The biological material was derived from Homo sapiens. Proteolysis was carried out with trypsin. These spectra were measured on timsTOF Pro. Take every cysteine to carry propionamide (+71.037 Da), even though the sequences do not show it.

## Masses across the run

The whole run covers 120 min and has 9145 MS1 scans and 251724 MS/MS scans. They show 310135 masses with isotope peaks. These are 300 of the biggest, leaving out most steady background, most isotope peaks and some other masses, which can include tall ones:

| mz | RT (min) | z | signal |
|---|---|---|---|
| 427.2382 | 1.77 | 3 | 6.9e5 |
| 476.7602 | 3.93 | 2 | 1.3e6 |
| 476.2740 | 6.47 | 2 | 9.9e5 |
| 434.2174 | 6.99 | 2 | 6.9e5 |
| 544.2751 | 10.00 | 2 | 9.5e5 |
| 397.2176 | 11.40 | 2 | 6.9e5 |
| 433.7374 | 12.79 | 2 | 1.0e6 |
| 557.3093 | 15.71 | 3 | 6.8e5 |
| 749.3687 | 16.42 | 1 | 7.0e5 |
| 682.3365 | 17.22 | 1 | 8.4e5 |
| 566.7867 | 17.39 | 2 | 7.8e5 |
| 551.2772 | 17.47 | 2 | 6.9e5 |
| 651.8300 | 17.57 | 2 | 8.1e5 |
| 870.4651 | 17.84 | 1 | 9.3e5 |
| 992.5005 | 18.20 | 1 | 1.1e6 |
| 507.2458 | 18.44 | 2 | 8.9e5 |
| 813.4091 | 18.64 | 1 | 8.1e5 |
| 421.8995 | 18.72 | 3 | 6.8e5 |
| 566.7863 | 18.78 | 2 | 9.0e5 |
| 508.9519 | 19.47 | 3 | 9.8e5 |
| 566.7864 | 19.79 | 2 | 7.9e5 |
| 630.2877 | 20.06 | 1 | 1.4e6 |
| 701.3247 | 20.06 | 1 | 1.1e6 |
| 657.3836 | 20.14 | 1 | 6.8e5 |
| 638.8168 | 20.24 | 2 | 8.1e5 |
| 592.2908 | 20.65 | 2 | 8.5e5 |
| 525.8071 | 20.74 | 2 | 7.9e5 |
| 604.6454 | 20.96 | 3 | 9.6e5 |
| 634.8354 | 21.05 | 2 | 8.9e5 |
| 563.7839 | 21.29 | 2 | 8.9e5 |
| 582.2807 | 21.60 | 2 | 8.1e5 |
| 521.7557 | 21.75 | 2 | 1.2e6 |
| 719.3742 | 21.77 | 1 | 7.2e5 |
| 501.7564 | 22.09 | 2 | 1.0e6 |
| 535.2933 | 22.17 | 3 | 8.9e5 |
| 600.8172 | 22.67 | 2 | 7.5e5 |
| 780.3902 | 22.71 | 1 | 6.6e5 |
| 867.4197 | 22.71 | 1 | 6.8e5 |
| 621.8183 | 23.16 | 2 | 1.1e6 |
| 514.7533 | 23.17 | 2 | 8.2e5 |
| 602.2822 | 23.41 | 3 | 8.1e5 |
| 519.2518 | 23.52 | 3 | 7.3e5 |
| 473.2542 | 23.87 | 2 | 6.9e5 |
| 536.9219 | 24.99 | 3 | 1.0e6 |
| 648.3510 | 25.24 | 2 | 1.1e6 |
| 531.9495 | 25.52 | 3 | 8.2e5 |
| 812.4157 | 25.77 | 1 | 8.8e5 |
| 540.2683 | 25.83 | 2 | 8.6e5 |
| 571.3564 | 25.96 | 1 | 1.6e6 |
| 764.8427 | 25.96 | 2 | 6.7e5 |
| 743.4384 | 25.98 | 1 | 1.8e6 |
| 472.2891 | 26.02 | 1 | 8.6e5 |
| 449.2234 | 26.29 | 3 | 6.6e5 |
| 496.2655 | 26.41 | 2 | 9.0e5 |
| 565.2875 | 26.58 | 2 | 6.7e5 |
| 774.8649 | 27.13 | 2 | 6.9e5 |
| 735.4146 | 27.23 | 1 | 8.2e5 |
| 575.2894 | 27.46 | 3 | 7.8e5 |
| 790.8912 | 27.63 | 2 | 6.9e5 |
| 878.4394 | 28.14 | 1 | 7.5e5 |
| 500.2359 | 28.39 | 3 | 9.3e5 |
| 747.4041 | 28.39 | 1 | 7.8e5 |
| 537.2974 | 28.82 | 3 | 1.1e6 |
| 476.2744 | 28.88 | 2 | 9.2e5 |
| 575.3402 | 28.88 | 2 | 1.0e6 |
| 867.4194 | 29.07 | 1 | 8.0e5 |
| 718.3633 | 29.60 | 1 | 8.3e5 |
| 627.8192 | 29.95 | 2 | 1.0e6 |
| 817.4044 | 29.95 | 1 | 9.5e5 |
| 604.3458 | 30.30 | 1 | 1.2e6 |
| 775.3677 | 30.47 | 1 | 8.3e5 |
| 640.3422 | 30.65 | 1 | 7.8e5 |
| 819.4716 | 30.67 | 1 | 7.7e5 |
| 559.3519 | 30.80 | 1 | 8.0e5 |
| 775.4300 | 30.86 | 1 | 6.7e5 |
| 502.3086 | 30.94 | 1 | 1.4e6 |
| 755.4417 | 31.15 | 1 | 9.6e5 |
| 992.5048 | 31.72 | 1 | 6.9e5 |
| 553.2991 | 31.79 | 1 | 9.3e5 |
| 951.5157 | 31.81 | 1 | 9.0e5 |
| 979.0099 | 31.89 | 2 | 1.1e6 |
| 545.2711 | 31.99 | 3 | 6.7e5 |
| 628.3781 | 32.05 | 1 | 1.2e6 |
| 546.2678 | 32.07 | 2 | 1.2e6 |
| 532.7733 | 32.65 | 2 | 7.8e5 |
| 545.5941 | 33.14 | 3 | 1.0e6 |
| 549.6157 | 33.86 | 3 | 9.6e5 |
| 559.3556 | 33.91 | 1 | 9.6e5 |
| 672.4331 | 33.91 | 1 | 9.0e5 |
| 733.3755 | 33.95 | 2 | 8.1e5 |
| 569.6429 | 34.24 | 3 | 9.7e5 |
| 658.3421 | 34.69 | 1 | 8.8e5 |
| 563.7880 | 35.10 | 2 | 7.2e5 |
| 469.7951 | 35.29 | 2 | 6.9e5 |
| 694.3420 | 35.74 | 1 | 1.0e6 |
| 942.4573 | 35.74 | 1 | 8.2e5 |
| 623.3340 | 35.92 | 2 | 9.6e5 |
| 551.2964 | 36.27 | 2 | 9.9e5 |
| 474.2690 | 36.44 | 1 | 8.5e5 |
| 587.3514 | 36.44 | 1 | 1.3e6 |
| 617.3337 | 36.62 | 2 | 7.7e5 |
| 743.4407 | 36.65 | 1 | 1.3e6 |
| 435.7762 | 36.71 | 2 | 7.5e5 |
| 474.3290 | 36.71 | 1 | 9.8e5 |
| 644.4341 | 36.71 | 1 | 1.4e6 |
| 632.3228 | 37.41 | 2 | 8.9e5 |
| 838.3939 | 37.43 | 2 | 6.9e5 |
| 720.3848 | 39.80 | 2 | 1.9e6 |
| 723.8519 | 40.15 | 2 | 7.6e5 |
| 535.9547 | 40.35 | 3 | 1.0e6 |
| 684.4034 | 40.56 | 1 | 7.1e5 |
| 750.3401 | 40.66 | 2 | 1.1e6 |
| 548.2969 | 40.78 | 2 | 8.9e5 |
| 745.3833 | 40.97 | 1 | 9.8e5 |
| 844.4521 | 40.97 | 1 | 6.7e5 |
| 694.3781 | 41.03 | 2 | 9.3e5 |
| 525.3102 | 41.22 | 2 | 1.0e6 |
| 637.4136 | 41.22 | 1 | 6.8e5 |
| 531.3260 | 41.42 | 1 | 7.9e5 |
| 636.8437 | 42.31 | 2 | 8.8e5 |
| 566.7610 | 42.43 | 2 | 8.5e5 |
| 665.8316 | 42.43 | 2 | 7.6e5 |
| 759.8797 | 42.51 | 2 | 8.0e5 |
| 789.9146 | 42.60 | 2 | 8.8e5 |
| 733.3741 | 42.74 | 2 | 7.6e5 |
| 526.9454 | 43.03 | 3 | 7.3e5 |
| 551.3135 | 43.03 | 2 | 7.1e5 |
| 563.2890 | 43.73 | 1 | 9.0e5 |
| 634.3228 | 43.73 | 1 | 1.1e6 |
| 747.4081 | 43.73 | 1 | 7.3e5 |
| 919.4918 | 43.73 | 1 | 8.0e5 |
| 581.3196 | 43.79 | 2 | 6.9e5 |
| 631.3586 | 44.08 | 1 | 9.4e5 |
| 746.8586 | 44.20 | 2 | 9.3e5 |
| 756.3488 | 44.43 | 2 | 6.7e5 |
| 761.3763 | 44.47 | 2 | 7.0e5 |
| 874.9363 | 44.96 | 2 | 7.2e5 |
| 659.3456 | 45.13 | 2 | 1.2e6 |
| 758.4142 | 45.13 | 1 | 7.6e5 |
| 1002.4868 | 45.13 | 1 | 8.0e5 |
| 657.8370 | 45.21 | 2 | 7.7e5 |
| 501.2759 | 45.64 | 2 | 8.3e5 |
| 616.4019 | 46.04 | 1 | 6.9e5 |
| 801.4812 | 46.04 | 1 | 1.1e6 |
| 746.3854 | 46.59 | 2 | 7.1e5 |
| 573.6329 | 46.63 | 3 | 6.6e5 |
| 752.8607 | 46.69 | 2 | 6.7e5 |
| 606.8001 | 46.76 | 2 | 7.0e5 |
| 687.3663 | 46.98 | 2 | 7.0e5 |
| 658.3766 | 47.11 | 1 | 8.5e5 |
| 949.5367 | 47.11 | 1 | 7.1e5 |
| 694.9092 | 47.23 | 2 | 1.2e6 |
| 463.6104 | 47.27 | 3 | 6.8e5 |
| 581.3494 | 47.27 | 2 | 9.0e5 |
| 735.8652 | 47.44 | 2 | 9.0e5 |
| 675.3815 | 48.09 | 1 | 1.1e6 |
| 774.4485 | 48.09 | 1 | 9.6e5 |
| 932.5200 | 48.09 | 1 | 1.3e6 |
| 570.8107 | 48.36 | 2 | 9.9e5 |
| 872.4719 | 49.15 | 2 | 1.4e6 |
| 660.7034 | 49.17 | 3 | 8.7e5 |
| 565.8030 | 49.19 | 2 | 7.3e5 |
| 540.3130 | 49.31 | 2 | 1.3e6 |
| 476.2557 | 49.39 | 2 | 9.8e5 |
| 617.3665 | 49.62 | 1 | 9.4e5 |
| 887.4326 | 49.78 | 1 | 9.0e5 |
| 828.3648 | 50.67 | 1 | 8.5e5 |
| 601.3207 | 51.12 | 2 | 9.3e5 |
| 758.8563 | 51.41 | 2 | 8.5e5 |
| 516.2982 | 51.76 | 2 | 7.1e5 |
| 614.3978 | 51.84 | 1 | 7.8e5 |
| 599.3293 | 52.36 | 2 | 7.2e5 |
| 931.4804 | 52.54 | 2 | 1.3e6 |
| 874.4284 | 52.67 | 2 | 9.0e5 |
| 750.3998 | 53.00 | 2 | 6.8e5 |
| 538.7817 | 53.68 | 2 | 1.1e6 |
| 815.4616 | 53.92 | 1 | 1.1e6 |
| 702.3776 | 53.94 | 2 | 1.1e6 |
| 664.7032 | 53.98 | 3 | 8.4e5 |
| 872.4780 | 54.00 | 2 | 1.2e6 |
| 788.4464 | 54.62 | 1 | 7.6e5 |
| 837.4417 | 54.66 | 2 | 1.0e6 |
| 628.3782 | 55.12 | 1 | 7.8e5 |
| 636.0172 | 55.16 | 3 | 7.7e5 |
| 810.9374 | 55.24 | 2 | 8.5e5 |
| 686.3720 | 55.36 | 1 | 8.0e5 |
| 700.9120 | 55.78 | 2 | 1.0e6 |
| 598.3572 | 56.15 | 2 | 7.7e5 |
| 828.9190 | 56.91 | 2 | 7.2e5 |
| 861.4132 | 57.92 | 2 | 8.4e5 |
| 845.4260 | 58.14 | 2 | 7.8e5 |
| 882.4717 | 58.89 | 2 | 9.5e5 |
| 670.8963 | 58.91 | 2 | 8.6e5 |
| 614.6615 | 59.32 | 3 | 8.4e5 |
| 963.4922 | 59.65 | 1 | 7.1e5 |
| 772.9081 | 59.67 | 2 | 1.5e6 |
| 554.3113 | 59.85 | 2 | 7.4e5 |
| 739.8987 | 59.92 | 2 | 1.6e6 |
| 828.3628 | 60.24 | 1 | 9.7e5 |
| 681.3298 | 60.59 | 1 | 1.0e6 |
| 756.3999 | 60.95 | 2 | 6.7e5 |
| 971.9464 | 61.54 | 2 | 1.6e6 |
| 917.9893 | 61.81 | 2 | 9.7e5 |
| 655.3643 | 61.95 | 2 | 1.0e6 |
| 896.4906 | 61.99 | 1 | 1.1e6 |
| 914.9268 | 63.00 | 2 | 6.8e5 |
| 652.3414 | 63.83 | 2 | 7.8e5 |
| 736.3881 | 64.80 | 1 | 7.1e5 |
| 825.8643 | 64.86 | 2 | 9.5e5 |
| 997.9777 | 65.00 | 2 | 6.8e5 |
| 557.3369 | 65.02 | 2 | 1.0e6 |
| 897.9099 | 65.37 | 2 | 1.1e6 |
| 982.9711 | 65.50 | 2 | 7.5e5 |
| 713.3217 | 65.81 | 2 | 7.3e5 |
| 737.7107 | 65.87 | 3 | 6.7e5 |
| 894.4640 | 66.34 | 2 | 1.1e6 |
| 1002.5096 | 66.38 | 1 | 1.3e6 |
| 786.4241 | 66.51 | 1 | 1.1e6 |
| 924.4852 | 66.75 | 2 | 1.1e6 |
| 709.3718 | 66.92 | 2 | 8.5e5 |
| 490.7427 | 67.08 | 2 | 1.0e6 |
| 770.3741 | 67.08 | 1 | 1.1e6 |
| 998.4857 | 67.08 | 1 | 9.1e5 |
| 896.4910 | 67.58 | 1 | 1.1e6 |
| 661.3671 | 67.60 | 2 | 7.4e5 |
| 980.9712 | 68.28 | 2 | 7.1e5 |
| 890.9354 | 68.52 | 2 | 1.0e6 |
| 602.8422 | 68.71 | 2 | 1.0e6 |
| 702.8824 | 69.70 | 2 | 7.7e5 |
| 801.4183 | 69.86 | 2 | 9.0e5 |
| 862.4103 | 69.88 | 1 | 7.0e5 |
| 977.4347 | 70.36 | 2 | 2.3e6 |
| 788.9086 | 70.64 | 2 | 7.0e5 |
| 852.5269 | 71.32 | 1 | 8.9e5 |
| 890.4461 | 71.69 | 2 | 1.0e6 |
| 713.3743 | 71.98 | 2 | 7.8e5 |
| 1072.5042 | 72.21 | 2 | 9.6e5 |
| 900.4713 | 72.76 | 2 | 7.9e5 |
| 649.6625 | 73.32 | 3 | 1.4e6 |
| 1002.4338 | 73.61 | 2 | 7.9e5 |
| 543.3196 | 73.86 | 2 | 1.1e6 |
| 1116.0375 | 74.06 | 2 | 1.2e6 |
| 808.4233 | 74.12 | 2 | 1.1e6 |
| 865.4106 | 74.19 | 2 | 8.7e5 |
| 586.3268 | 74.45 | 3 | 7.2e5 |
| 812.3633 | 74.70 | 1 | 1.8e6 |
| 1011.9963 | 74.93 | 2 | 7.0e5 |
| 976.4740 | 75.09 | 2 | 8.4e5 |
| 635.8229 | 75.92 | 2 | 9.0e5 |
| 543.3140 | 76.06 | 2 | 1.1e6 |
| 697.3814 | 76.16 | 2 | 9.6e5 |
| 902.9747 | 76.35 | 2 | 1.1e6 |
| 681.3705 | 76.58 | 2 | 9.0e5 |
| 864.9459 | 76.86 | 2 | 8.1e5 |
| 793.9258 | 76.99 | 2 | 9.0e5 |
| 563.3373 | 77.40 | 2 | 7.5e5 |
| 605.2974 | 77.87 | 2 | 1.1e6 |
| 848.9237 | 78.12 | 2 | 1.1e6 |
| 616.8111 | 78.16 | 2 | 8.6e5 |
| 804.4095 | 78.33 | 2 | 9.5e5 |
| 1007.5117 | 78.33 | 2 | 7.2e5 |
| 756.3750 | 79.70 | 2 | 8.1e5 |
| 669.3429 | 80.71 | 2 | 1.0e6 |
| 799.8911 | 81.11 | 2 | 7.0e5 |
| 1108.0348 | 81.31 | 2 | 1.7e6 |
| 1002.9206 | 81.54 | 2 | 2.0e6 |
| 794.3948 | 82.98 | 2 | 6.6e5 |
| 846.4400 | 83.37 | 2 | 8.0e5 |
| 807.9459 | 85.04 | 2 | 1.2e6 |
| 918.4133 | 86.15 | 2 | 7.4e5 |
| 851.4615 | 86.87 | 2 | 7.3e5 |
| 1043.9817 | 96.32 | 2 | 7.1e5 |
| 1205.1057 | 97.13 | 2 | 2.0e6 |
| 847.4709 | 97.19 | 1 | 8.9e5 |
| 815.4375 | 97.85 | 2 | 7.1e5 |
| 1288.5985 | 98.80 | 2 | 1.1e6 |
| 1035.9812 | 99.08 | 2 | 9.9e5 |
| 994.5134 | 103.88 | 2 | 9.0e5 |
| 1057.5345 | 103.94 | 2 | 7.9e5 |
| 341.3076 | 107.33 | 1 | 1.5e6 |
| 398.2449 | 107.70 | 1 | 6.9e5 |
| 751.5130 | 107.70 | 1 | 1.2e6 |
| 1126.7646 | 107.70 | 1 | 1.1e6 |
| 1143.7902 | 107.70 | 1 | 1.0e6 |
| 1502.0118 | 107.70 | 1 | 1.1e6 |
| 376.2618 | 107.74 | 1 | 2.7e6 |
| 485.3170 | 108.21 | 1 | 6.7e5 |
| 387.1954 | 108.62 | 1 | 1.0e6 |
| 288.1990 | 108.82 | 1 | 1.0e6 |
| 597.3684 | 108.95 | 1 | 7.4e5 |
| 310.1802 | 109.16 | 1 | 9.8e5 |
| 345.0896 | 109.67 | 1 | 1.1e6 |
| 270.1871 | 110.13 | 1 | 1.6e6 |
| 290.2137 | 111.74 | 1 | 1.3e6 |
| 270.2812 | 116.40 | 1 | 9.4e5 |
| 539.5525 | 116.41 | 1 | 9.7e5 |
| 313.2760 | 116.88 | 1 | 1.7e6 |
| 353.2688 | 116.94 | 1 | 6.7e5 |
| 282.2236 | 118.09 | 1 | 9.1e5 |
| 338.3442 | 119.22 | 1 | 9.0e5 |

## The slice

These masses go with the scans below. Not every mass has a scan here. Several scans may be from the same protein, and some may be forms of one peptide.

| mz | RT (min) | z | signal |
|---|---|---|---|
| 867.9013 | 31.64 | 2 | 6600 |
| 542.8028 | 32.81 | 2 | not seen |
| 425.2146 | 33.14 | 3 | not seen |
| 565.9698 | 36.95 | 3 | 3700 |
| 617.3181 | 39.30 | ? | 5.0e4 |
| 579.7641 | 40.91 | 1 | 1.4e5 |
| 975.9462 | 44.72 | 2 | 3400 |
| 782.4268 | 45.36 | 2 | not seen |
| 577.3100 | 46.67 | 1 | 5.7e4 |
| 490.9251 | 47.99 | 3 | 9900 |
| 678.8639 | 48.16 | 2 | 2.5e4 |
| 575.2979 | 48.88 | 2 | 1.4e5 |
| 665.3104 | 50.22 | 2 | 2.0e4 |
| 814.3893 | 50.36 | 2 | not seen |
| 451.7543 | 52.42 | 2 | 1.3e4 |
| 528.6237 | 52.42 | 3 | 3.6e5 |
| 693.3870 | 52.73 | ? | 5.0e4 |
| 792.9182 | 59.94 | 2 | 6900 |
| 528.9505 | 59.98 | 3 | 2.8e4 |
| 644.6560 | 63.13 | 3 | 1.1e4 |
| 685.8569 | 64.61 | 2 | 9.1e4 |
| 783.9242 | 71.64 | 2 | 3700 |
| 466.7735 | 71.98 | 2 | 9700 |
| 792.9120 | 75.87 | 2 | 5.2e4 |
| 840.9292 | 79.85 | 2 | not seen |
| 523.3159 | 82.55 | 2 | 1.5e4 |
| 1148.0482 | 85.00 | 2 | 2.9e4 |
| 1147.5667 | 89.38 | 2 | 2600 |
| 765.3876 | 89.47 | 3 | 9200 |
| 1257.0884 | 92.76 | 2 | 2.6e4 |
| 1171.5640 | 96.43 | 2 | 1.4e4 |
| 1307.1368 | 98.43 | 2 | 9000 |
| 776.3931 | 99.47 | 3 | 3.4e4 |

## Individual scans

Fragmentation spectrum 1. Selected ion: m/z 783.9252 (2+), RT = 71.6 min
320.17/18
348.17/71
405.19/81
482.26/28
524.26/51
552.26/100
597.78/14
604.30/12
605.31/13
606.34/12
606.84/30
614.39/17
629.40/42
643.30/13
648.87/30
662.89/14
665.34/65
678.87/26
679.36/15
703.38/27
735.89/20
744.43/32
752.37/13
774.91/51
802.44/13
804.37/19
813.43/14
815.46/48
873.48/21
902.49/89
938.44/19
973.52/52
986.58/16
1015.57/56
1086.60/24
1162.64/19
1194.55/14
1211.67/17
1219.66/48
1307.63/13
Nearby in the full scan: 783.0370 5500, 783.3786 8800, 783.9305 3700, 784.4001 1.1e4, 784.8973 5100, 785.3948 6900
Fragment matches: 320.17 -> a3 | 348.17 -> b3 | 405.19 -> b4 | 524.26 -> a5 | 552.26 -> b5 | 597.78 -> b11 2+ | 629.40 -> y5 | 665.34 -> b6 | 678.87 -> y12 2+ | 744.43 -> y6 | 752.37 -> b7 | 774.91 -> p-H2O 2+ | 815.46 -> y7 | 902.49 -> y8 | 938.44 -> b9 | 1015.57 -> y9 | 1162.64 -> y10 | 1194.55 -> b11 | 1219.66 -> y11 | 1307.63 -> b12
Possible sequences: {"IN(-nh3)HGFLSADQQLIK": "65%", "something else": "35%"}
Protein: Collagen alpha-1(XXV) chain (COL25A1, Q9BXS0), if the peptide is right

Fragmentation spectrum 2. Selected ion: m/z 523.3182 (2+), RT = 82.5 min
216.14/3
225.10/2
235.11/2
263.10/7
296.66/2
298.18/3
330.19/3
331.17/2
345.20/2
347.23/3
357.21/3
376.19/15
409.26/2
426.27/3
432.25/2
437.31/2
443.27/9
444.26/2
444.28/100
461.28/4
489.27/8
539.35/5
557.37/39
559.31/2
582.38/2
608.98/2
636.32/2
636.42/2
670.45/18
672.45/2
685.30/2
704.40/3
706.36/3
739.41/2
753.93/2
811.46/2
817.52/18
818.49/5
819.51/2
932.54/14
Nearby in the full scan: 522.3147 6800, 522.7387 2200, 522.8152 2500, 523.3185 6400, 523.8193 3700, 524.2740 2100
Fragment matches: 216.14 -> y2-H2O | 235.11 -> internal-DF-CO | 263.10 -> internal-DF | 298.18 -> internal-PLS | 347.23 -> y3 | 376.19 -> b3 | 444.28 -> y4 | 461.28 -> a4 | 489.27 -> b4 | 557.37 -> y5 | 670.45 -> y6 | 817.52 -> y7 | 932.54 -> y8
Possible sequences: {"LDFLIPLSK": "99%"}
Protein: Glutamate--cysteine ligase catalytic subunit (GCLC, P48506)

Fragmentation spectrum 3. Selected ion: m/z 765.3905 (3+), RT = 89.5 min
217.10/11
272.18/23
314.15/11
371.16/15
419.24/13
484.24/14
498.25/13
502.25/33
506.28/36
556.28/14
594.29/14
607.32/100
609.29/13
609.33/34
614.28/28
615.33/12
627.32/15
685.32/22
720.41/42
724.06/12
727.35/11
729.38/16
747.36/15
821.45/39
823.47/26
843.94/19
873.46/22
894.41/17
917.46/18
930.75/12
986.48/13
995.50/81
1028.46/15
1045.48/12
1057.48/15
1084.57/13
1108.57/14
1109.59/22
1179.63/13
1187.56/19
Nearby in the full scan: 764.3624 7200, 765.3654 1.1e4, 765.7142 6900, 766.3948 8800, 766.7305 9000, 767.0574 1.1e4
Fragment matches: 272.18 -> y2 | 314.15 -> internal-NQA | 371.16 -> b4-H2O | 419.24 -> y3 | 484.24 -> b5-H2O | 498.25 -> y8 2+ | 502.25 -> b5 | 506.28 -> y4 | 607.32 -> y5 | 615.33 -> b6 | 720.41 -> y6 | 821.45 -> y7 | 995.50 -> y8 | 1108.57 -> y9 | 1179.63 -> y10
Possible sequences: {"EATSILEENQALCTITSFPR": "99%"}
Protein: Glutamate--cysteine ligase catalytic subunit (GCLC, P48506)

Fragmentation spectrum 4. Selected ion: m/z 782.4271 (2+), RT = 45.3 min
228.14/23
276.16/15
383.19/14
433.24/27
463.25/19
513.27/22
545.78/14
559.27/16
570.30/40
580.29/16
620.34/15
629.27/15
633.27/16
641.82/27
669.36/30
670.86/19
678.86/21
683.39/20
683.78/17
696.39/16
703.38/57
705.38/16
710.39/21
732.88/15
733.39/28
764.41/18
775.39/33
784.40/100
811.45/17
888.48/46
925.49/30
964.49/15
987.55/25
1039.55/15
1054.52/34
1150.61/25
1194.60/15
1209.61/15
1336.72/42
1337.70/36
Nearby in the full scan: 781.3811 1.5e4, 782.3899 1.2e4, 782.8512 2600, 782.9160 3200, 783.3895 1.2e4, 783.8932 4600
Fragment matches: 276.16 -> y2 | 732.88 -> y12 2+ | 775.39 -> y6 | 888.48 -> y7 | 987.55 -> y8 | 1150.61 -> y9 | 1336.72 -> y11
Possible sequences: {"VQVSYVIRDEVEK": "99%"}
Protein: WD repeat-containing protein 48 (WDR48, Q8TAF3)

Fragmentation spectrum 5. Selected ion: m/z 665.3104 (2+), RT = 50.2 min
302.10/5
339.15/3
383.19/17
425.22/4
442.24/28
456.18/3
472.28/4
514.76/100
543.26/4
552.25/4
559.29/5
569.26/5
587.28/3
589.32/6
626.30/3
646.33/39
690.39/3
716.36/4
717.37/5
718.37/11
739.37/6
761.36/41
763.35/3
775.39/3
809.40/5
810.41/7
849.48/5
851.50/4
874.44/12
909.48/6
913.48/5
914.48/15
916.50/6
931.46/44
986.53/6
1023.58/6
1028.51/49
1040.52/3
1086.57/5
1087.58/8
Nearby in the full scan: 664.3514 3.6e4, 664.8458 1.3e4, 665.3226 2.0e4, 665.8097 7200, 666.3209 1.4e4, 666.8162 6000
Fragment matches: 302.10 -> b3 | 383.19 -> internal-PGLD | 425.22 -> y4-NH3 | 442.24 -> y4 | 456.18 -> b5 | 514.76 -> y10 2+ | 569.26 -> b6 | 587.28 -> internal-PGLDGF | 589.32 -> y5 | 646.33 -> y6 | 761.36 -> y7 | 874.44 -> y8 | 931.46 -> y9 | 1028.51 -> y10
Possible sequences: {"DGEPGLDGFP(ox)GPR": "65%", "something else": "35%"}
Protein: Collagen alpha-1(XXV) chain (COL25A1, Q9BXS0), if the peptide is right

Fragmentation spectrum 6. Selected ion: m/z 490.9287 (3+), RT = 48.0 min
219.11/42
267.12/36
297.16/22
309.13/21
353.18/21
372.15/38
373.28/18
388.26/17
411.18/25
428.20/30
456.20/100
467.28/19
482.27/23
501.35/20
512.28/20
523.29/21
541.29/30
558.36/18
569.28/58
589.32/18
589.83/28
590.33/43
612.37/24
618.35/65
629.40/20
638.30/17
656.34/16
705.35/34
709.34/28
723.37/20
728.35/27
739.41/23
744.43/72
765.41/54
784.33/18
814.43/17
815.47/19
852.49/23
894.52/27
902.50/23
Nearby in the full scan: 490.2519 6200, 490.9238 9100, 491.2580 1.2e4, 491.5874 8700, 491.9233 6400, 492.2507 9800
Fragment matches: 309.13 -> b3 | 372.15 -> internal-DQQ | 373.28 -> y3 | 456.20 -> b4 | 501.35 -> y4 | 541.29 -> a5 | 569.28 -> b5 | 612.37 -> y5-NH3 | 629.40 -> y5 | 709.34 -> b7-H2O | 744.43 -> y6 | 815.47 -> y7 | 902.50 -> y8
Possible sequences: {"NHGFLSADQQLIK": "99%"}
Protein: Collagen alpha-1(XXV) chain (COL25A1, Q9BXS0)

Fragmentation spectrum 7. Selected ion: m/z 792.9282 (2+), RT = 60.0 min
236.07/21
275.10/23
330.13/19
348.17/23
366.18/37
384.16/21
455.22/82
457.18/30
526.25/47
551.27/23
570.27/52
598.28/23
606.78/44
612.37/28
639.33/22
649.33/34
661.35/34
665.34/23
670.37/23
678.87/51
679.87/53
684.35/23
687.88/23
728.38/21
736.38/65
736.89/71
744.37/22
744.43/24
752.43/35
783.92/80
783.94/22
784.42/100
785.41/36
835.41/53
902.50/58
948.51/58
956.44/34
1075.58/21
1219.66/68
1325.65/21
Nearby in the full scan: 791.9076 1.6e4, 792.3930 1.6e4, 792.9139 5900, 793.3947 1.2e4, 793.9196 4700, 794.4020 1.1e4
Relative to scan 6, this peptide measures about 114.08 Da heavier. Recurring here: scan 6's y6 and y8. Shifted by that mass: that scan's b4 to 570.27 (b5 here).
Fragment matches: 348.17 -> b3-H2O | 457.18 -> internal-N(deam)HGF | 570.27 -> b5 | 598.28 -> b11-NH3 2+ | 606.78 -> b11 2+ | 612.37 -> y5-NH3 | 665.34 -> b6-H2O | 670.37 -> y12-NH3 2+ | 678.87 -> y12 2+ | 736.38 -> y13 2+ | 736.89 -> y13 2+ iso1 | 744.43 -> y6 | 783.92 -> p-H2O 2+ | 784.42 -> p-NH3 2+ | 902.50 -> y8 | 956.44 -> b9 | 1219.66 -> y11 | 1325.65 -> b12
Possible sequences: {"IN(deam)HGFLSADQQLIK": "99%"}
Protein: Collagen alpha-1(XXV) chain (COL25A1, Q9BXS0)

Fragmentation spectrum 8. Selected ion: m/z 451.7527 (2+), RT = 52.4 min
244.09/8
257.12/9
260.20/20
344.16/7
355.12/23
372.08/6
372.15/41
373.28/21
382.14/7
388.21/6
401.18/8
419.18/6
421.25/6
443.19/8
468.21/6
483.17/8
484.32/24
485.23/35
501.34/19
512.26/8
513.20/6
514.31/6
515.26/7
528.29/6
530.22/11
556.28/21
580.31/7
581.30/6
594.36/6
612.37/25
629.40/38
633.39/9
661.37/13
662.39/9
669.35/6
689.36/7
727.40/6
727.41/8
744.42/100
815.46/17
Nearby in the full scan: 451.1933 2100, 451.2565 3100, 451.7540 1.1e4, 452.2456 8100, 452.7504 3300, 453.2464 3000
Relative to scan 6, this peptide measures about 568.27 Da lighter. The peaks in common include scan 6's y3, y4, y5, y6 and y7.
Fragment matches: 244.09 -> internal-DQ | 260.20 -> y2 | 372.15 -> internal-DQQ | 373.28 -> y3 | 484.32 -> y4-NH3 | 485.23 -> internal-DQQL | 501.34 -> y4 | 513.20 -> b5-NH3 | 530.22 -> b5 | 612.37 -> y5-NH3 | 629.40 -> y5 | 727.40 -> y6-NH3 | 744.42 -> y6 | 815.46 -> y7
Possible sequences: {"SADQQLIK": "99%"}
Protein: Collagen alpha-1(XXV) chain (COL25A1, Q9BXS0)

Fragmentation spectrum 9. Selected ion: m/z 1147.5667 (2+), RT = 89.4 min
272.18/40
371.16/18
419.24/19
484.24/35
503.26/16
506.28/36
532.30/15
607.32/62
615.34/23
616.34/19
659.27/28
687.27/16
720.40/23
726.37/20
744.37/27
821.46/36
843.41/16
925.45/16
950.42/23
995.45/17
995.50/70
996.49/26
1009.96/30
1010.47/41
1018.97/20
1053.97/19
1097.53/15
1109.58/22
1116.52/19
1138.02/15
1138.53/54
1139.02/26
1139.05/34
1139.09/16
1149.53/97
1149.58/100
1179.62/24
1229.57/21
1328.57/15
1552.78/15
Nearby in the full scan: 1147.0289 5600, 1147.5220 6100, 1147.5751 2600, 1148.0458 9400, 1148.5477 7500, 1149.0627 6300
The same neutral mass as scan 3, in a different charge state and at about the same time. Shared peaks include scan 3's y2, y3, y4, y5, y6, y7, y8 and y10.
Fragment matches: 272.18 -> y2 | 371.16 -> b4-H2O | 419.24 -> y3 | 484.24 -> b5-H2O | 506.28 -> y4 | 607.32 -> y5 | 615.34 -> b6 | 720.40 -> y6 | 726.37 -> b7-H2O | 744.37 -> b7 | 821.46 -> y7 | 995.50 -> y8 | 1097.53 -> b10-H2O | 1139.05 -> p-NH3 2+ | 1179.62 -> y10
Possible sequences: {"EATSILEENQALCTITSFPR": "99%"}
Protein: Glutamate--cysteine ligase catalytic subunit (GCLC, P48506)

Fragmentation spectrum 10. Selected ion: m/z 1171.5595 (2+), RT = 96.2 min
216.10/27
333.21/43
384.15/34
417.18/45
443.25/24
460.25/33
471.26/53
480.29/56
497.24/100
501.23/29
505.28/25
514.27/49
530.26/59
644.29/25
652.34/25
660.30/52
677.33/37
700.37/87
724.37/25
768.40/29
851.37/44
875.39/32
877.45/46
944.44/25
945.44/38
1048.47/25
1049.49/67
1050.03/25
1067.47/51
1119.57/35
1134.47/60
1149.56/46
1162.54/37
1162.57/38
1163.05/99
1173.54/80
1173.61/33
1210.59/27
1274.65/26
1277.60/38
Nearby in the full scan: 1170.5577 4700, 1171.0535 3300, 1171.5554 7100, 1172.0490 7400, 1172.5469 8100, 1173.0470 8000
Fragment matches: 216.10 -> b2 | 333.21 -> y3 | 384.15 -> b4-NH3 | 443.25 -> internal-TLEV | 480.29 -> y4 | 497.24 -> b5-NH3 | 514.27 -> b5 | 660.30 -> b6-NH3 | 677.33 -> b6 | 700.37 -> y6 | 851.37 -> b7 | 1048.47 -> b9-NH3 | 1049.49 -> y9 | 1162.54 -> p-H2O 2+ | 1163.05 -> p-NH3 2+ | 1277.60 -> y11
Possible sequences: {"QSANLYCTLEVDSFGYFVSK": "90%"}
Protein: Active breakpoint cluster region-related protein (ABR, Q12979)

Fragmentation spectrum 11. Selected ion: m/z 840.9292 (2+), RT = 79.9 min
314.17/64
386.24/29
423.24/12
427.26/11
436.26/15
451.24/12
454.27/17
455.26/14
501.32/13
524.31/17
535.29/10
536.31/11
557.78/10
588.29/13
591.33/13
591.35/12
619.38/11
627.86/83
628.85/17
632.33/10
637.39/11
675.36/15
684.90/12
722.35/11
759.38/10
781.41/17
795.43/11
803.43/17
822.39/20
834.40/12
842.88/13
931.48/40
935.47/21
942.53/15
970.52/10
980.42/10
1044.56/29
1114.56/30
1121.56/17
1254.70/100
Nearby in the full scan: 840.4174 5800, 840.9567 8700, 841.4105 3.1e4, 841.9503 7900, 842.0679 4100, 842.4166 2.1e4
Fragment matches: 386.24 -> y4 | 588.29 -> y6 | 759.38 -> y15 2+ | 942.53 -> y10
Possible sequences: {"YPAFMEGIALSDPAAK": "60%", "TPRAPPGGCGRSSRPN": "5%", "something else": "35%"}
The fragments do not clearly separate these candidates.
Protein: Active breakpoint cluster region-related protein (ABR, Q12979), if the peptide is right

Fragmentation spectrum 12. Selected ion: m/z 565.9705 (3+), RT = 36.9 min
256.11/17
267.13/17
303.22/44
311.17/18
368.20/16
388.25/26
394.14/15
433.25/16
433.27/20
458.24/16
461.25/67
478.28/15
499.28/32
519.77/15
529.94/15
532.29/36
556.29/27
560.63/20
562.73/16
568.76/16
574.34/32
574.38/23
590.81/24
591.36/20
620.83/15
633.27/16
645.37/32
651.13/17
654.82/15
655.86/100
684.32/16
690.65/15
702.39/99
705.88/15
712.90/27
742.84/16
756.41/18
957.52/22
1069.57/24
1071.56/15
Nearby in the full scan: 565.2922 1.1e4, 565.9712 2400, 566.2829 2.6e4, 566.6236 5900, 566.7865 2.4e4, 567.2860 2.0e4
Fragment matches: 303.22 -> y2 | 368.20 -> b5-H2O | 478.28 -> internal-HILN | 499.28 -> b6 | 532.29 -> y4 | 590.81 -> y9-NH3 2+ | 645.37 -> y5 | 655.86 -> y10 2+ | 1069.57 -> y8
Possible sequences: {"GGASIIQCHILNDKR": "90%"}
Protein: WD repeat-containing protein 48 (WDR48, Q8TAF3)

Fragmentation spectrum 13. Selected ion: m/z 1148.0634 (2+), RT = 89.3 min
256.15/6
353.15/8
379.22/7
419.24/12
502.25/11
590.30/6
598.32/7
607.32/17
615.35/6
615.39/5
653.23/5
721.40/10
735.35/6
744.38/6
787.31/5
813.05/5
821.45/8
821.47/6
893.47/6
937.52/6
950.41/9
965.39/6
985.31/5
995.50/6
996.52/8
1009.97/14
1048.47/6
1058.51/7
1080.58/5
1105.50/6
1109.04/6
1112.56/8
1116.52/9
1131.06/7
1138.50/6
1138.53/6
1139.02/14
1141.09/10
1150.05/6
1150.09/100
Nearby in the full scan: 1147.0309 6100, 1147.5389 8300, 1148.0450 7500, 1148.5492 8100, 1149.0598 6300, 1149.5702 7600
Fragment matches: 419.24 -> y3 | 502.25 -> b5 | 590.30 -> y5-NH3 | 607.32 -> y5 | 615.35 -> b6 | 744.38 -> b7 | 821.45 -> y7 | 995.50 -> y8 | 1116.52 -> b10
Possible sequences: {"EATSILEEN(deam)QALCTITSFPR": "50%", "EATSILEENQ(deam)ALCTITSFPR": "20%", "EATSILEENQALCTITSFPR with an M+1 precursor": "5%", "something else": "25%"}
Protein: Glutamate--cysteine ligase catalytic subunit (GCLC, P48506), if the peptide is right

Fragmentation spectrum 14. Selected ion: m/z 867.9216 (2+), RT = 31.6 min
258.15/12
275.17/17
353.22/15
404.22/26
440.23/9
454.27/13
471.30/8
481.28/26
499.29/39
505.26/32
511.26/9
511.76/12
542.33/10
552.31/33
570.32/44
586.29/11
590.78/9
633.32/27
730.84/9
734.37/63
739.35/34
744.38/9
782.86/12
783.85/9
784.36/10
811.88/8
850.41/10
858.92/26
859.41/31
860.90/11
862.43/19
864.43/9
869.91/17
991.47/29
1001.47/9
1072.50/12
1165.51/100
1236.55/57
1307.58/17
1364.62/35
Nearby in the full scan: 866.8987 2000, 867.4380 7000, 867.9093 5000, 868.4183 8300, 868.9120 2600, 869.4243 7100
Fragment matches: 258.15 -> b3 | 275.17 -> y3 | 353.22 -> b4-H2O | 404.22 -> y4 | 481.28 -> b6-H2O | 499.29 -> b6 | 505.26 -> y5 | 542.33 -> a7 | 552.31 -> b7-H2O | 570.32 -> b7 | 633.32 -> y6 | 730.84 -> y14-NH3 2+ | 734.37 -> y7 | 739.35 -> y14 2+ | 744.38 -> b8 | 782.86 -> y15 2+ | 858.92 -> p-H2O 2+ | 859.41 -> p-NH3 2+ | 862.43 -> y8 | 991.47 -> y9 | 1001.47 -> b10 | 1165.51 -> y10 | 1236.55 -> y11 | 1307.58 -> y12 | 1364.62 -> y13
Possible sequences: {"LGSLGAACEQTQTEGAK": "99%"}
Protein: Complement component C8 alpha chain (C8A, P07357)

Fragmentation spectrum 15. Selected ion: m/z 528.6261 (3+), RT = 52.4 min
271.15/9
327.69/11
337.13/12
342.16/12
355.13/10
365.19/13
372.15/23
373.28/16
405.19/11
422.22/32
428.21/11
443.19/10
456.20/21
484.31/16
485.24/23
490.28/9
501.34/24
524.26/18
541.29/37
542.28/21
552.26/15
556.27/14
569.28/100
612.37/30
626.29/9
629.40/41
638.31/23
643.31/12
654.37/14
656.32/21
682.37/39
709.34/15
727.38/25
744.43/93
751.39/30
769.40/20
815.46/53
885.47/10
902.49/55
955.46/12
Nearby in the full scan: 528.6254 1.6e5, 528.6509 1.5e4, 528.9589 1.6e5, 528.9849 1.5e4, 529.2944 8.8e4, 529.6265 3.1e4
Relative to scan 7, the neutral mass is about 0.99 Da lighter. Recurring here: that scan's y6 and y8. Moved by the same mass: scan 7's b5 to 569.28, b9 to 955.46.
Fragment matches: 342.16 -> internal-HGF | 365.19 -> b3 | 372.15 -> internal-DQQ | 373.28 -> y3 | 405.19 -> b4-NH3 | 422.22 -> b4 | 443.19 -> internal-ADQQ | 456.20 -> internal-NHGF | 484.31 -> y4-NH3 | 485.24 -> internal-DQQL | 501.34 -> y4 | 541.29 -> a5 | 552.26 -> b5-NH3 | 569.28 -> b5 | 612.37 -> y5-NH3 | 629.40 -> y5 | 654.37 -> a6 | 682.37 -> b6 | 727.38 -> y13-NH3 2+ | 744.43 -> y6 | 751.39 -> b7-H2O | 769.40 -> b7 | 815.46 -> y7 | 885.47 -> y8-NH3 | 902.49 -> y8 | 955.46 -> b9
Possible sequences: {"INHGFLSADQQLIK": "99%"}
Protein: Collagen alpha-1(XXV) chain (COL25A1, Q9BXS0)

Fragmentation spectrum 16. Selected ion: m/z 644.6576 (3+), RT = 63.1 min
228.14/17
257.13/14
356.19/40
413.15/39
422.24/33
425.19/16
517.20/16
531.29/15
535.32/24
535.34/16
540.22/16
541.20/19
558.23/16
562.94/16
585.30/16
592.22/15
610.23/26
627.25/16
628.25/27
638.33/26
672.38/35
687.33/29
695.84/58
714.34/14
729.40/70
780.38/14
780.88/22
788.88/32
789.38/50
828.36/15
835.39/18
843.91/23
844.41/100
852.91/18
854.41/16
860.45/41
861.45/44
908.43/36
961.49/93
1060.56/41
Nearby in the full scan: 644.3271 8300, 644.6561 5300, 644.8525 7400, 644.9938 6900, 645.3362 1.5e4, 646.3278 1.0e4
Fragment matches: 228.14 -> b2 | 356.19 -> b3 | 422.24 -> y3 | 517.20 -> internal-QWDS | 535.32 -> y4 | 558.23 -> internal-QQWD | 638.33 -> y11 2+ | 672.38 -> y5 | 687.33 -> y12-NH3 2+ | 695.84 -> y12 2+ | 729.40 -> y6 | 788.88 -> y13 2+ | 789.38 -> y13 2+ iso1 | 843.91 -> y14-H2O 2+ | 844.41 -> y14-NH3 2+ | 852.91 -> y14 2+ | 860.45 -> y7 | 861.45 -> y7 iso1 | 908.43 -> y15-NH3 2+ | 961.49 -> y8 | 1060.56 -> y9
Possible sequences: {"VQQWDSQVTMGHLFQK": "99%"}
Protein: Active breakpoint cluster region-related protein (ABR, Q12979)

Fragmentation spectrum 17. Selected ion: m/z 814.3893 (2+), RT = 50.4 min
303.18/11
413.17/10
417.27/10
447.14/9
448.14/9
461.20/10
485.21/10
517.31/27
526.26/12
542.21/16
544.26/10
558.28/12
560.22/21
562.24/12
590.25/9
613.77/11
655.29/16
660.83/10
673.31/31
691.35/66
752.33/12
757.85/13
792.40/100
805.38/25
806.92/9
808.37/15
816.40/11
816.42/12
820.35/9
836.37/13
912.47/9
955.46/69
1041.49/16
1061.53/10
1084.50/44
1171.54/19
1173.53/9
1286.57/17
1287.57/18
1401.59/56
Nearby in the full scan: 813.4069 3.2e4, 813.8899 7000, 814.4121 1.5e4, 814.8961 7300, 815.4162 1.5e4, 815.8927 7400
Fragment matches: 303.18 -> y2 | 447.14 -> internal-DDSE | 517.31 -> y4 | 544.26 -> b5 | 655.29 -> b6-H2O | 673.31 -> b6 | 691.35 -> y5 | 757.85 -> y12 2+ | 792.40 -> y6 | 805.38 -> p-H2O 2+ | 808.37 -> a7 | 836.37 -> b7 | 955.46 -> y7 | 1084.50 -> y8 | 1171.54 -> y9 | 1286.57 -> y10 | 1287.57 -> y10 iso1 | 1401.59 -> y11
Possible sequences: {"LLDDSEYTCTIQR": "99%"}
Protein: FERM domain-containing protein 5 (FRMD5, Q7Z6J6)

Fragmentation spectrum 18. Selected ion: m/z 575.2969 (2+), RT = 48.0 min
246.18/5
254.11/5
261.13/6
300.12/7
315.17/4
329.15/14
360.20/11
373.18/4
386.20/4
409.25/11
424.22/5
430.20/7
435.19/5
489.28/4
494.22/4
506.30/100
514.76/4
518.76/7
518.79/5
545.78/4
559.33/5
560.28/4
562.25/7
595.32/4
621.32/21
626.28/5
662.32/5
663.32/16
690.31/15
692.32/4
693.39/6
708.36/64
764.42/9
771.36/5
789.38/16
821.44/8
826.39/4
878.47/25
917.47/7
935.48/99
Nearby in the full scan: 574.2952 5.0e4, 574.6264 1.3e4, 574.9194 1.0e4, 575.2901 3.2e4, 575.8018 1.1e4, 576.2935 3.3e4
Fragment matches: 246.18 -> y2 | 254.11 -> b3-H2O | 261.13 -> internal-PY | 315.17 -> internal-GGLS | 329.15 -> b4 | 409.25 -> y3 | 424.22 -> b5-H2O | 489.28 -> y4-NH3 | 506.30 -> y4 | 621.32 -> y5 | 626.28 -> b7-H2O | 708.36 -> y6 | 821.44 -> y7 | 878.47 -> y8 | 917.47 -> y9-H2O | 935.48 -> y9
Possible sequences: {"DVGGLSDPYVK": "99%"}
Protein: Synaptotagmin-1 (SYT1, P21579) (or a close relative)

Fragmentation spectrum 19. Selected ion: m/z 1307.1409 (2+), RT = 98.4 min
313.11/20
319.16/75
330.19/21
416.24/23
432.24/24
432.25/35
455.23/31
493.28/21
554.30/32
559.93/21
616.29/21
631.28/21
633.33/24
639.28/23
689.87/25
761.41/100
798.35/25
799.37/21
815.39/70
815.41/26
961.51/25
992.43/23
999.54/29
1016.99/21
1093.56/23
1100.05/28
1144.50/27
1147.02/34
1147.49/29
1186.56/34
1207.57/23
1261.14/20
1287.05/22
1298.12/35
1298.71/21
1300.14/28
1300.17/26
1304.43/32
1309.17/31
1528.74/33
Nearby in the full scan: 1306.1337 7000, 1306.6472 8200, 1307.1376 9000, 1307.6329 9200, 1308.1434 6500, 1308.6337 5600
Fragment matches: nothing assigned
Possible sequences: none found

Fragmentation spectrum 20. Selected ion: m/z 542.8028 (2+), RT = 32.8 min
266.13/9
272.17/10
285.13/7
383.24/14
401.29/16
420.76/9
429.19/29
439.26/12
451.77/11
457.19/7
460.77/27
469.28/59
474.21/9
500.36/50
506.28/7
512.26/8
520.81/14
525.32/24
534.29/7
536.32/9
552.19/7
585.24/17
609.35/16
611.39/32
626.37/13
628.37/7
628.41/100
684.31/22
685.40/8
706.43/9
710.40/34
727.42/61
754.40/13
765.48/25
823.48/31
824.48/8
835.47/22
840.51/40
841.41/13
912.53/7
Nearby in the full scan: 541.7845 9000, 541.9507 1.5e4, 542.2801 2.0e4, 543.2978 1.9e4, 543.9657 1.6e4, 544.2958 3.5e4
Fragment matches: 383.24 -> y6 2+ | 401.29 -> y3 | 429.19 -> a4 | 457.19 -> b4 | 500.36 -> y4 | 512.26 -> internal-FHQV | 534.29 -> p-NH3 2+ | 585.24 -> b5 | 611.39 -> y5-NH3 | 628.41 -> y5 | 684.31 -> b6 | 765.48 -> y6 | 912.53 -> y7
Possible sequences: {"GDFHQVIIR": "99%"}
Protein: Probable serine carboxypeptidase CPVL (CPVL, Q9H3G5)

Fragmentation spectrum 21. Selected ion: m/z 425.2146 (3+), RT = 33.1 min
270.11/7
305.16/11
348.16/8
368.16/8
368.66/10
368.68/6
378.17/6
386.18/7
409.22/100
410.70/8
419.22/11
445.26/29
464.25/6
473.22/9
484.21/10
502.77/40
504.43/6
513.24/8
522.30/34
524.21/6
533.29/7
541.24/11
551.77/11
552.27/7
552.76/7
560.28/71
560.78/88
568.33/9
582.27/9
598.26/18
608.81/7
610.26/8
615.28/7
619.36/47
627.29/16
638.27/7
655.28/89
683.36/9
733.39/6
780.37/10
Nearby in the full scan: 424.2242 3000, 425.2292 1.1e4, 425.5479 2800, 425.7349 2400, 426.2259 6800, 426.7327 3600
Fragment matches: 270.11 -> b3 | 305.16 -> y2-NH3 | 368.16 -> b7-NH3 2+ | 386.18 -> internal-DRN | 409.22 -> y3 | 445.26 -> y7 2+ | 484.21 -> internal-PDDR | 502.77 -> y8 2+ | 513.24 -> a5 | 522.30 -> y4 | 524.21 -> b5-NH3 | 541.24 -> b5 | 551.77 -> y9-NH3 2+ | 560.28 -> y9 2+ | 560.78 -> y9 2+ iso1 | 598.26 -> internal-PDDRN | 608.81 -> y10 2+ | 619.36 -> y5 | 627.29 -> a6 | 655.28 -> b6 | 733.39 -> y6
Possible sequences: {"GPDDRNPISFR": "99%"}
Protein: Regulator of MON1-CCZ1 complex (RMC1, Q96DM3)

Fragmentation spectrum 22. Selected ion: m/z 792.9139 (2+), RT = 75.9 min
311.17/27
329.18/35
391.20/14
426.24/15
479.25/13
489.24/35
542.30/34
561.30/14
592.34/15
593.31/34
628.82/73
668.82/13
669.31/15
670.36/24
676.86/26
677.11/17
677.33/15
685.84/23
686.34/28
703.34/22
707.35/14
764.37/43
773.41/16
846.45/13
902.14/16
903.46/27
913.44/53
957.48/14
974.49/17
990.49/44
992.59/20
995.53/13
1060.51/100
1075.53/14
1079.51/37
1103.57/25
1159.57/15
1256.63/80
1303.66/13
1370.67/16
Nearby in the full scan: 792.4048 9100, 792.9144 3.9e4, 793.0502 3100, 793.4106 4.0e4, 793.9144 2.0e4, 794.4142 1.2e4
Fragment matches: 311.17 -> b3-H2O | 329.18 -> b3 | 391.20 -> y6-H2O 2+ | 426.24 -> b4 | 542.30 -> y4 | 628.82 -> y10 2+ | 670.36 -> y5 | 677.33 -> y11-NH3 2+ | 685.84 -> y11 2+ | 686.34 -> y11 2+ iso1 | 913.44 -> y7 | 1060.51 -> y8 | 1159.57 -> y9 | 1256.63 -> y10 | 1370.67 -> y11
Possible sequences: {"TLNPVFNEQFTFK": "99%"}
Protein: Synaptotagmin-1 (SYT1, P21579)

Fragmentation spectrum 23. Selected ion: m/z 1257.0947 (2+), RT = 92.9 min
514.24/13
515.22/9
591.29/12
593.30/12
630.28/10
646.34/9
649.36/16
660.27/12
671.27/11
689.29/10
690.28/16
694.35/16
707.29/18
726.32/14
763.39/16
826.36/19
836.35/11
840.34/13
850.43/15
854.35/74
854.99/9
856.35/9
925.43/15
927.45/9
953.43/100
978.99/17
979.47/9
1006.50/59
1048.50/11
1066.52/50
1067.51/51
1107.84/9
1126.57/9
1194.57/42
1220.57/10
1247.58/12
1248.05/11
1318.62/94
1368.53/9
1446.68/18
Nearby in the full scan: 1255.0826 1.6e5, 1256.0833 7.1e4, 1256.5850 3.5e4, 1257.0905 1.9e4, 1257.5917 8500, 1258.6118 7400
Fragment matches: 649.36 -> y5 | 707.29 -> b6 | 763.39 -> y6 | 826.36 -> a7 | 836.35 -> b7-H2O | 850.43 -> y7 | 854.35 -> b7 | 925.43 -> a8 | 953.43 -> b8 | 979.47 -> y8 | 1048.50 -> b9-H2O | 1066.52 -> b9 | 1067.51 -> b9 iso1 | 1194.57 -> b10 | 1247.58 -> p-H2O 2+ | 1318.62 -> y11 | 1446.68 -> y12
Possible sequences: {"DLDFSEFVIQPQNESNPELYK with an M+1 precursor": "90%"}
Protein: Ubiquitin carboxyl-terminal hydrolase 11 (USP11, P51784)

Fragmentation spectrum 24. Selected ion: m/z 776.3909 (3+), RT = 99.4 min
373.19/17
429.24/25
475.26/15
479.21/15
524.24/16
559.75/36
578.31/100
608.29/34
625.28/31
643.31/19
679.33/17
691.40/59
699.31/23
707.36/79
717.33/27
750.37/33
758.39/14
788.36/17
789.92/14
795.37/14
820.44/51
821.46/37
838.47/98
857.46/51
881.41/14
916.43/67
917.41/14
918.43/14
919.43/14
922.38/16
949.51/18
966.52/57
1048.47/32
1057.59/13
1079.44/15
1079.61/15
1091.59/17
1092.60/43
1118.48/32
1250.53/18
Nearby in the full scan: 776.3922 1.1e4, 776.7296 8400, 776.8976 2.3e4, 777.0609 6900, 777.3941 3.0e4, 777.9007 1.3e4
Fragment matches: 479.21 -> b4 | 608.29 -> y6 | 679.33 -> b6 | 707.36 -> y7 | 750.37 -> b7 | 820.44 -> y8 | 881.41 -> b8 | 1091.59 -> y11
Possible sequences: {"DSIYSLAMNQLGTIIVSGSTEK": "90%"}
Protein: WD repeat-containing protein 48 (WDR48, Q8TAF3)
Probably co-isolated: VAMQDATAQMAMLQFISSGLSK [z=3] - 578.31 -> y6 | 691.40 -> y7 | 717.33 -> b7 | 788.36 -> b8 | 838.47 -> y8 | 966.52 -> y9 | 1079.61 -> y10

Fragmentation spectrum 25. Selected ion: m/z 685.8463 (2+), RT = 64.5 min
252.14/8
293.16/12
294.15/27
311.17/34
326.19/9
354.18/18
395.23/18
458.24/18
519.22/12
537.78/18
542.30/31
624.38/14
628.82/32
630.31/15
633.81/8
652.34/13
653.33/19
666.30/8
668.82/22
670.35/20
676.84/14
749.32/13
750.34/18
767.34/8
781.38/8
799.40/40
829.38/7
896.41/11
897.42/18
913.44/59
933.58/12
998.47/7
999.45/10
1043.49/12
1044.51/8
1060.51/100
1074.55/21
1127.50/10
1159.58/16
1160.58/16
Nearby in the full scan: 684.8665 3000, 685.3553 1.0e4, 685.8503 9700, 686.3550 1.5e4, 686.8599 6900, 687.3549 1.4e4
Against scan 22, this peptide measures about 214.14 Da lighter. The peaks in common include that scan's y4, y5, y7, y8, y9 and y10 2+.
Fragment matches: 293.16 -> b3-H2O | 294.15 -> b3-NH3 | 311.17 -> b3 | 395.23 -> y3 | 458.24 -> b4 | 519.22 -> internal-FNEQ | 542.30 -> y4 | 628.82 -> y10 2+ | 652.34 -> y5-H2O | 653.33 -> y5-NH3 | 670.35 -> y5 | 676.84 -> p-H2O 2+ | 781.38 -> y6-H2O | 799.40 -> y6 | 829.38 -> b7 | 896.41 -> y7-NH3 | 913.44 -> y7 | 1043.49 -> y8-NH3 | 1060.51 -> y8 | 1159.58 -> y9 | 1160.58 -> y9 iso1
Possible sequences: {"NPVFNEQFTFK": "99%"}
Protein: Synaptotagmin-1 (SYT1, P21579)

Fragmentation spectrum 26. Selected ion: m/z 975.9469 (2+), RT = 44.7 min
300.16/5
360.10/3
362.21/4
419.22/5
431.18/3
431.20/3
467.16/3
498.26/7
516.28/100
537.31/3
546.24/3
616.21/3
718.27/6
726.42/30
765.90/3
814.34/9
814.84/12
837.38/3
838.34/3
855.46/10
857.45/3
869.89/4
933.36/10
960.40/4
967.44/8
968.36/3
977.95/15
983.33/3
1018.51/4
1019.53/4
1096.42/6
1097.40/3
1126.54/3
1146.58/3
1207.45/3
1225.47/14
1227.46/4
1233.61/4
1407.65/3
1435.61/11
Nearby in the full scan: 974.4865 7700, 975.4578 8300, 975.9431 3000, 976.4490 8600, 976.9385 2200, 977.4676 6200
Fragment matches: 300.16 -> b3 | 360.10 -> internal-DED | 362.21 -> y3 | 419.22 -> y4 | 498.26 -> y5-H2O | 516.28 -> y5 | 718.27 -> b6 | 726.42 -> y7 | 855.46 -> y8 | 933.36 -> b8 | 967.44 -> p-NH3 2+ | 1018.51 -> y9 | 1019.53 -> y9 iso1 | 1096.42 -> b9 | 1146.58 -> y10 | 1207.45 -> b10-H2O | 1225.47 -> b10 | 1233.61 -> y11 | 1407.65 -> y12 | 1435.61 -> b12
Possible sequences: {"AIDEDCSQYEPIPGSQK": "99%"}
Protein: Complement component C8 alpha chain (C8A, P07357)

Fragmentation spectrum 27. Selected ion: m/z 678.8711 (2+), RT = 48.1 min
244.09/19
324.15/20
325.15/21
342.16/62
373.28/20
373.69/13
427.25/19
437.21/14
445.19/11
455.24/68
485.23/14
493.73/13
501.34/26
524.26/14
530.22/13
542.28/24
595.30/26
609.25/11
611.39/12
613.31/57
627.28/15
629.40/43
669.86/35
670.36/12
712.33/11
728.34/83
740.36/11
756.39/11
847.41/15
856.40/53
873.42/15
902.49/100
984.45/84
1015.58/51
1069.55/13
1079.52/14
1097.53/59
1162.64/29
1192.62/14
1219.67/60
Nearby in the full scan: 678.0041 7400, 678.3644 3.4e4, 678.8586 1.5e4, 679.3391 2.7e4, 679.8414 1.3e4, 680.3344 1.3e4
Relative to scan 6, this peptide measures about 114.04 Da lighter. The peaks in common include scan 6's y3, y4, y5 and y8. Shifted by that mass: scan 6's b4 to 342.16 (b3 here), b5 to 455.24 (b4 here).
Fragment matches: 244.09 -> internal-DQ | 324.15 -> b3-H2O | 342.16 -> b3 | 373.28 -> y3 | 427.25 -> a4 | 455.24 -> b4 | 485.23 -> internal-DQQL | 501.34 -> y4 | 524.26 -> b5-H2O | 542.28 -> b5 | 595.30 -> b6-H2O | 613.31 -> b6 | 629.40 -> y5 | 669.86 -> p-H2O 2+ | 670.36 -> p-NH3 2+ | 728.34 -> b7 | 856.40 -> b8 | 902.49 -> y8 | 984.45 -> b9 | 1015.58 -> y9 | 1069.55 -> a10 | 1079.52 -> b10-H2O | 1097.53 -> b10 | 1162.64 -> y10 | 1192.62 -> b11-H2O | 1219.67 -> y11
Possible sequences: {"HGFLSADQQLIK": "99%"}
Protein: Collagen alpha-1(XXV) chain (COL25A1, Q9BXS0)

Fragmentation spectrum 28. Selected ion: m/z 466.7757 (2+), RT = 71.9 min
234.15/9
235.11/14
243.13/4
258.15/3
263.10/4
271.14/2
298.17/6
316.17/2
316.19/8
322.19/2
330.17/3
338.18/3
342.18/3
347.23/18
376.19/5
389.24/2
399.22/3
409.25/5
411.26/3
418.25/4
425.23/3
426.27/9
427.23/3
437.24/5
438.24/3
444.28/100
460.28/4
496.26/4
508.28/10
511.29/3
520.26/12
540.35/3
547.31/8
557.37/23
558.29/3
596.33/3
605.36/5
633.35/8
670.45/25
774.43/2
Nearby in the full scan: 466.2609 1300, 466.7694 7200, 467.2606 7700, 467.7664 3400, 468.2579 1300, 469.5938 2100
Compared with scan 2, the neutral mass is about 113.09 Da lighter. Recurring here: scan 2's y3, y4, y5 and y6. Shifted by that mass: that scan's b3 to 263.10 (b2 here), b4 to 376.19 (b3 here).
Fragment matches: 234.15 -> y2 | 235.11 -> a2 | 263.10 -> b2 | 298.17 -> internal-PLS | 347.23 -> y3 | 376.19 -> b3 | 411.26 -> internal-IPLS | 426.27 -> y4-H2O | 444.28 -> y4 | 540.35 -> y5-NH3 | 557.37 -> y5 | 670.45 -> y6
Possible sequences: {"DFLIPLSK": "99%"}
Protein: Glutamate--cysteine ligase catalytic subunit (GCLC, P48506)

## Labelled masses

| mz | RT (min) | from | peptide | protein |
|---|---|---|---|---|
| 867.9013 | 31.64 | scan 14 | LGSLGAACEQTQTEGAK | C8A |
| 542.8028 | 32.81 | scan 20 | GDFHQVIIR | CPVL |
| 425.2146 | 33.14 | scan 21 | GPDDRNPISFR | RMC1 |
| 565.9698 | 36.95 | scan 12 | GGASIIQCHILNDKR | WDR48 |
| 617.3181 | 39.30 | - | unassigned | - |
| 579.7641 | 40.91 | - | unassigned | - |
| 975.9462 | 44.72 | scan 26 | AIDEDCSQYEPIPGSQK | C8A |
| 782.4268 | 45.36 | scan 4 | VQVSYVIRDEVEK | WDR48 |
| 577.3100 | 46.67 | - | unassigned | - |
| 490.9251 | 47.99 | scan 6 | NHGFLSADQQLIK | COL25A1 |
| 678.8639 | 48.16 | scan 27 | HGFLSADQQLIK | COL25A1 |
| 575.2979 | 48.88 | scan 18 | DVGGLSDPYVK | SYT1 (or a close relative) |
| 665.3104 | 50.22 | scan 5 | DGEPGLDGFP(ox)GPR (uncertain) | COL25A1, if the peptide is right |
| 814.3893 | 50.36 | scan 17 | LLDDSEYTCTIQR | FRMD5 |
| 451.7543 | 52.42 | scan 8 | SADQQLIK | COL25A1 |
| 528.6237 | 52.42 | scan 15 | INHGFLSADQQLIK | COL25A1 |
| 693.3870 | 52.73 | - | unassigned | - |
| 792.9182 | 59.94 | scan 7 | IN(deam)HGFLSADQQLIK | COL25A1 |
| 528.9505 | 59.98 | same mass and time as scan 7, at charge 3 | IN(deam)HGFLSADQQLIK | COL25A1 |
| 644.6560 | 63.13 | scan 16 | VQQWDSQVTMGHLFQK | ABR |
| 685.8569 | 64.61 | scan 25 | NPVFNEQFTFK | SYT1 |
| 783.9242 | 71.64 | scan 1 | IN(-nh3)HGFLSADQQLIK (uncertain) | COL25A1, if the peptide is right |
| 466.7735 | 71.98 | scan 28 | DFLIPLSK | GCLC |
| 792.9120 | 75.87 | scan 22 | TLNPVFNEQFTFK | SYT1 |
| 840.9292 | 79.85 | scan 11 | YPAFMEGIALSDPAAK (uncertain) | ABR, if the peptide is right |
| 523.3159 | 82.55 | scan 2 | LDFLIPLSK | GCLC |
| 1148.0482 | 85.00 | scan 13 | EATSILEEN(deam)QALCTITSFPR (only a guess) | GCLC, if the peptide is right |
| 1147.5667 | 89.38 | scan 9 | EATSILEENQALCTITSFPR | GCLC |
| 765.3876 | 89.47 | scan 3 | EATSILEENQALCTITSFPR | GCLC |
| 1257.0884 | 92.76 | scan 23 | DLDFSEFVIQPQNESNPELYK with an M+1 precursor | USP11 |
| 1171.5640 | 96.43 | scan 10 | QSANLYCTLEVDSFGYFVSK | ABR |
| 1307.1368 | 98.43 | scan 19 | unassigned | - |
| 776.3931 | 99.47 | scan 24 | DSIYSLAMNQLGTIIVSGSTEK | WDR48 |

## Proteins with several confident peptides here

- Scans 2, 3, 9 and 28: 3 peptides of Glutamate--cysteine ligase catalytic subunit (GCLC, P48506). These scans cover residues 130-149 and 457-465 of its 637 residues. Scan 13 may belong here too.
- Scans 4, 12 and 24: 3 peptides of WD repeat-containing protein 48 (WDR48, Q8TAF3). These scans cover residues 15-27, 169-190 and 359-373 of its 677 residues.
- Scans 6, 7, 8, 15 and 27: 4 peptides of Collagen alpha-1(XXV) chain (COL25A1, Q9BXS0). These scans cover residues 170-183 of its 654 residues. Scans 1 and 5 may belong here too.
- Scans 10 and 16: 2 peptides of Active breakpoint cluster region-related protein (ABR, Q12979). These scans cover residues 161-176 and 518-537 of its 859 residues. Scan 11 may belong here too.
- Scans 14 and 26: 2 peptides of Complement component C8 alpha chain (C8A, P07357). These scans cover residues 135-151 and 521-537 of its 584 residues.
- Scans 18, 22 and 25: 3 peptides of Synaptotagmin-1 (SYT1, P21579). These scans cover residues 202-214 and 304-314 of its 422 residues. 1 of the peptides could also come from a close relative.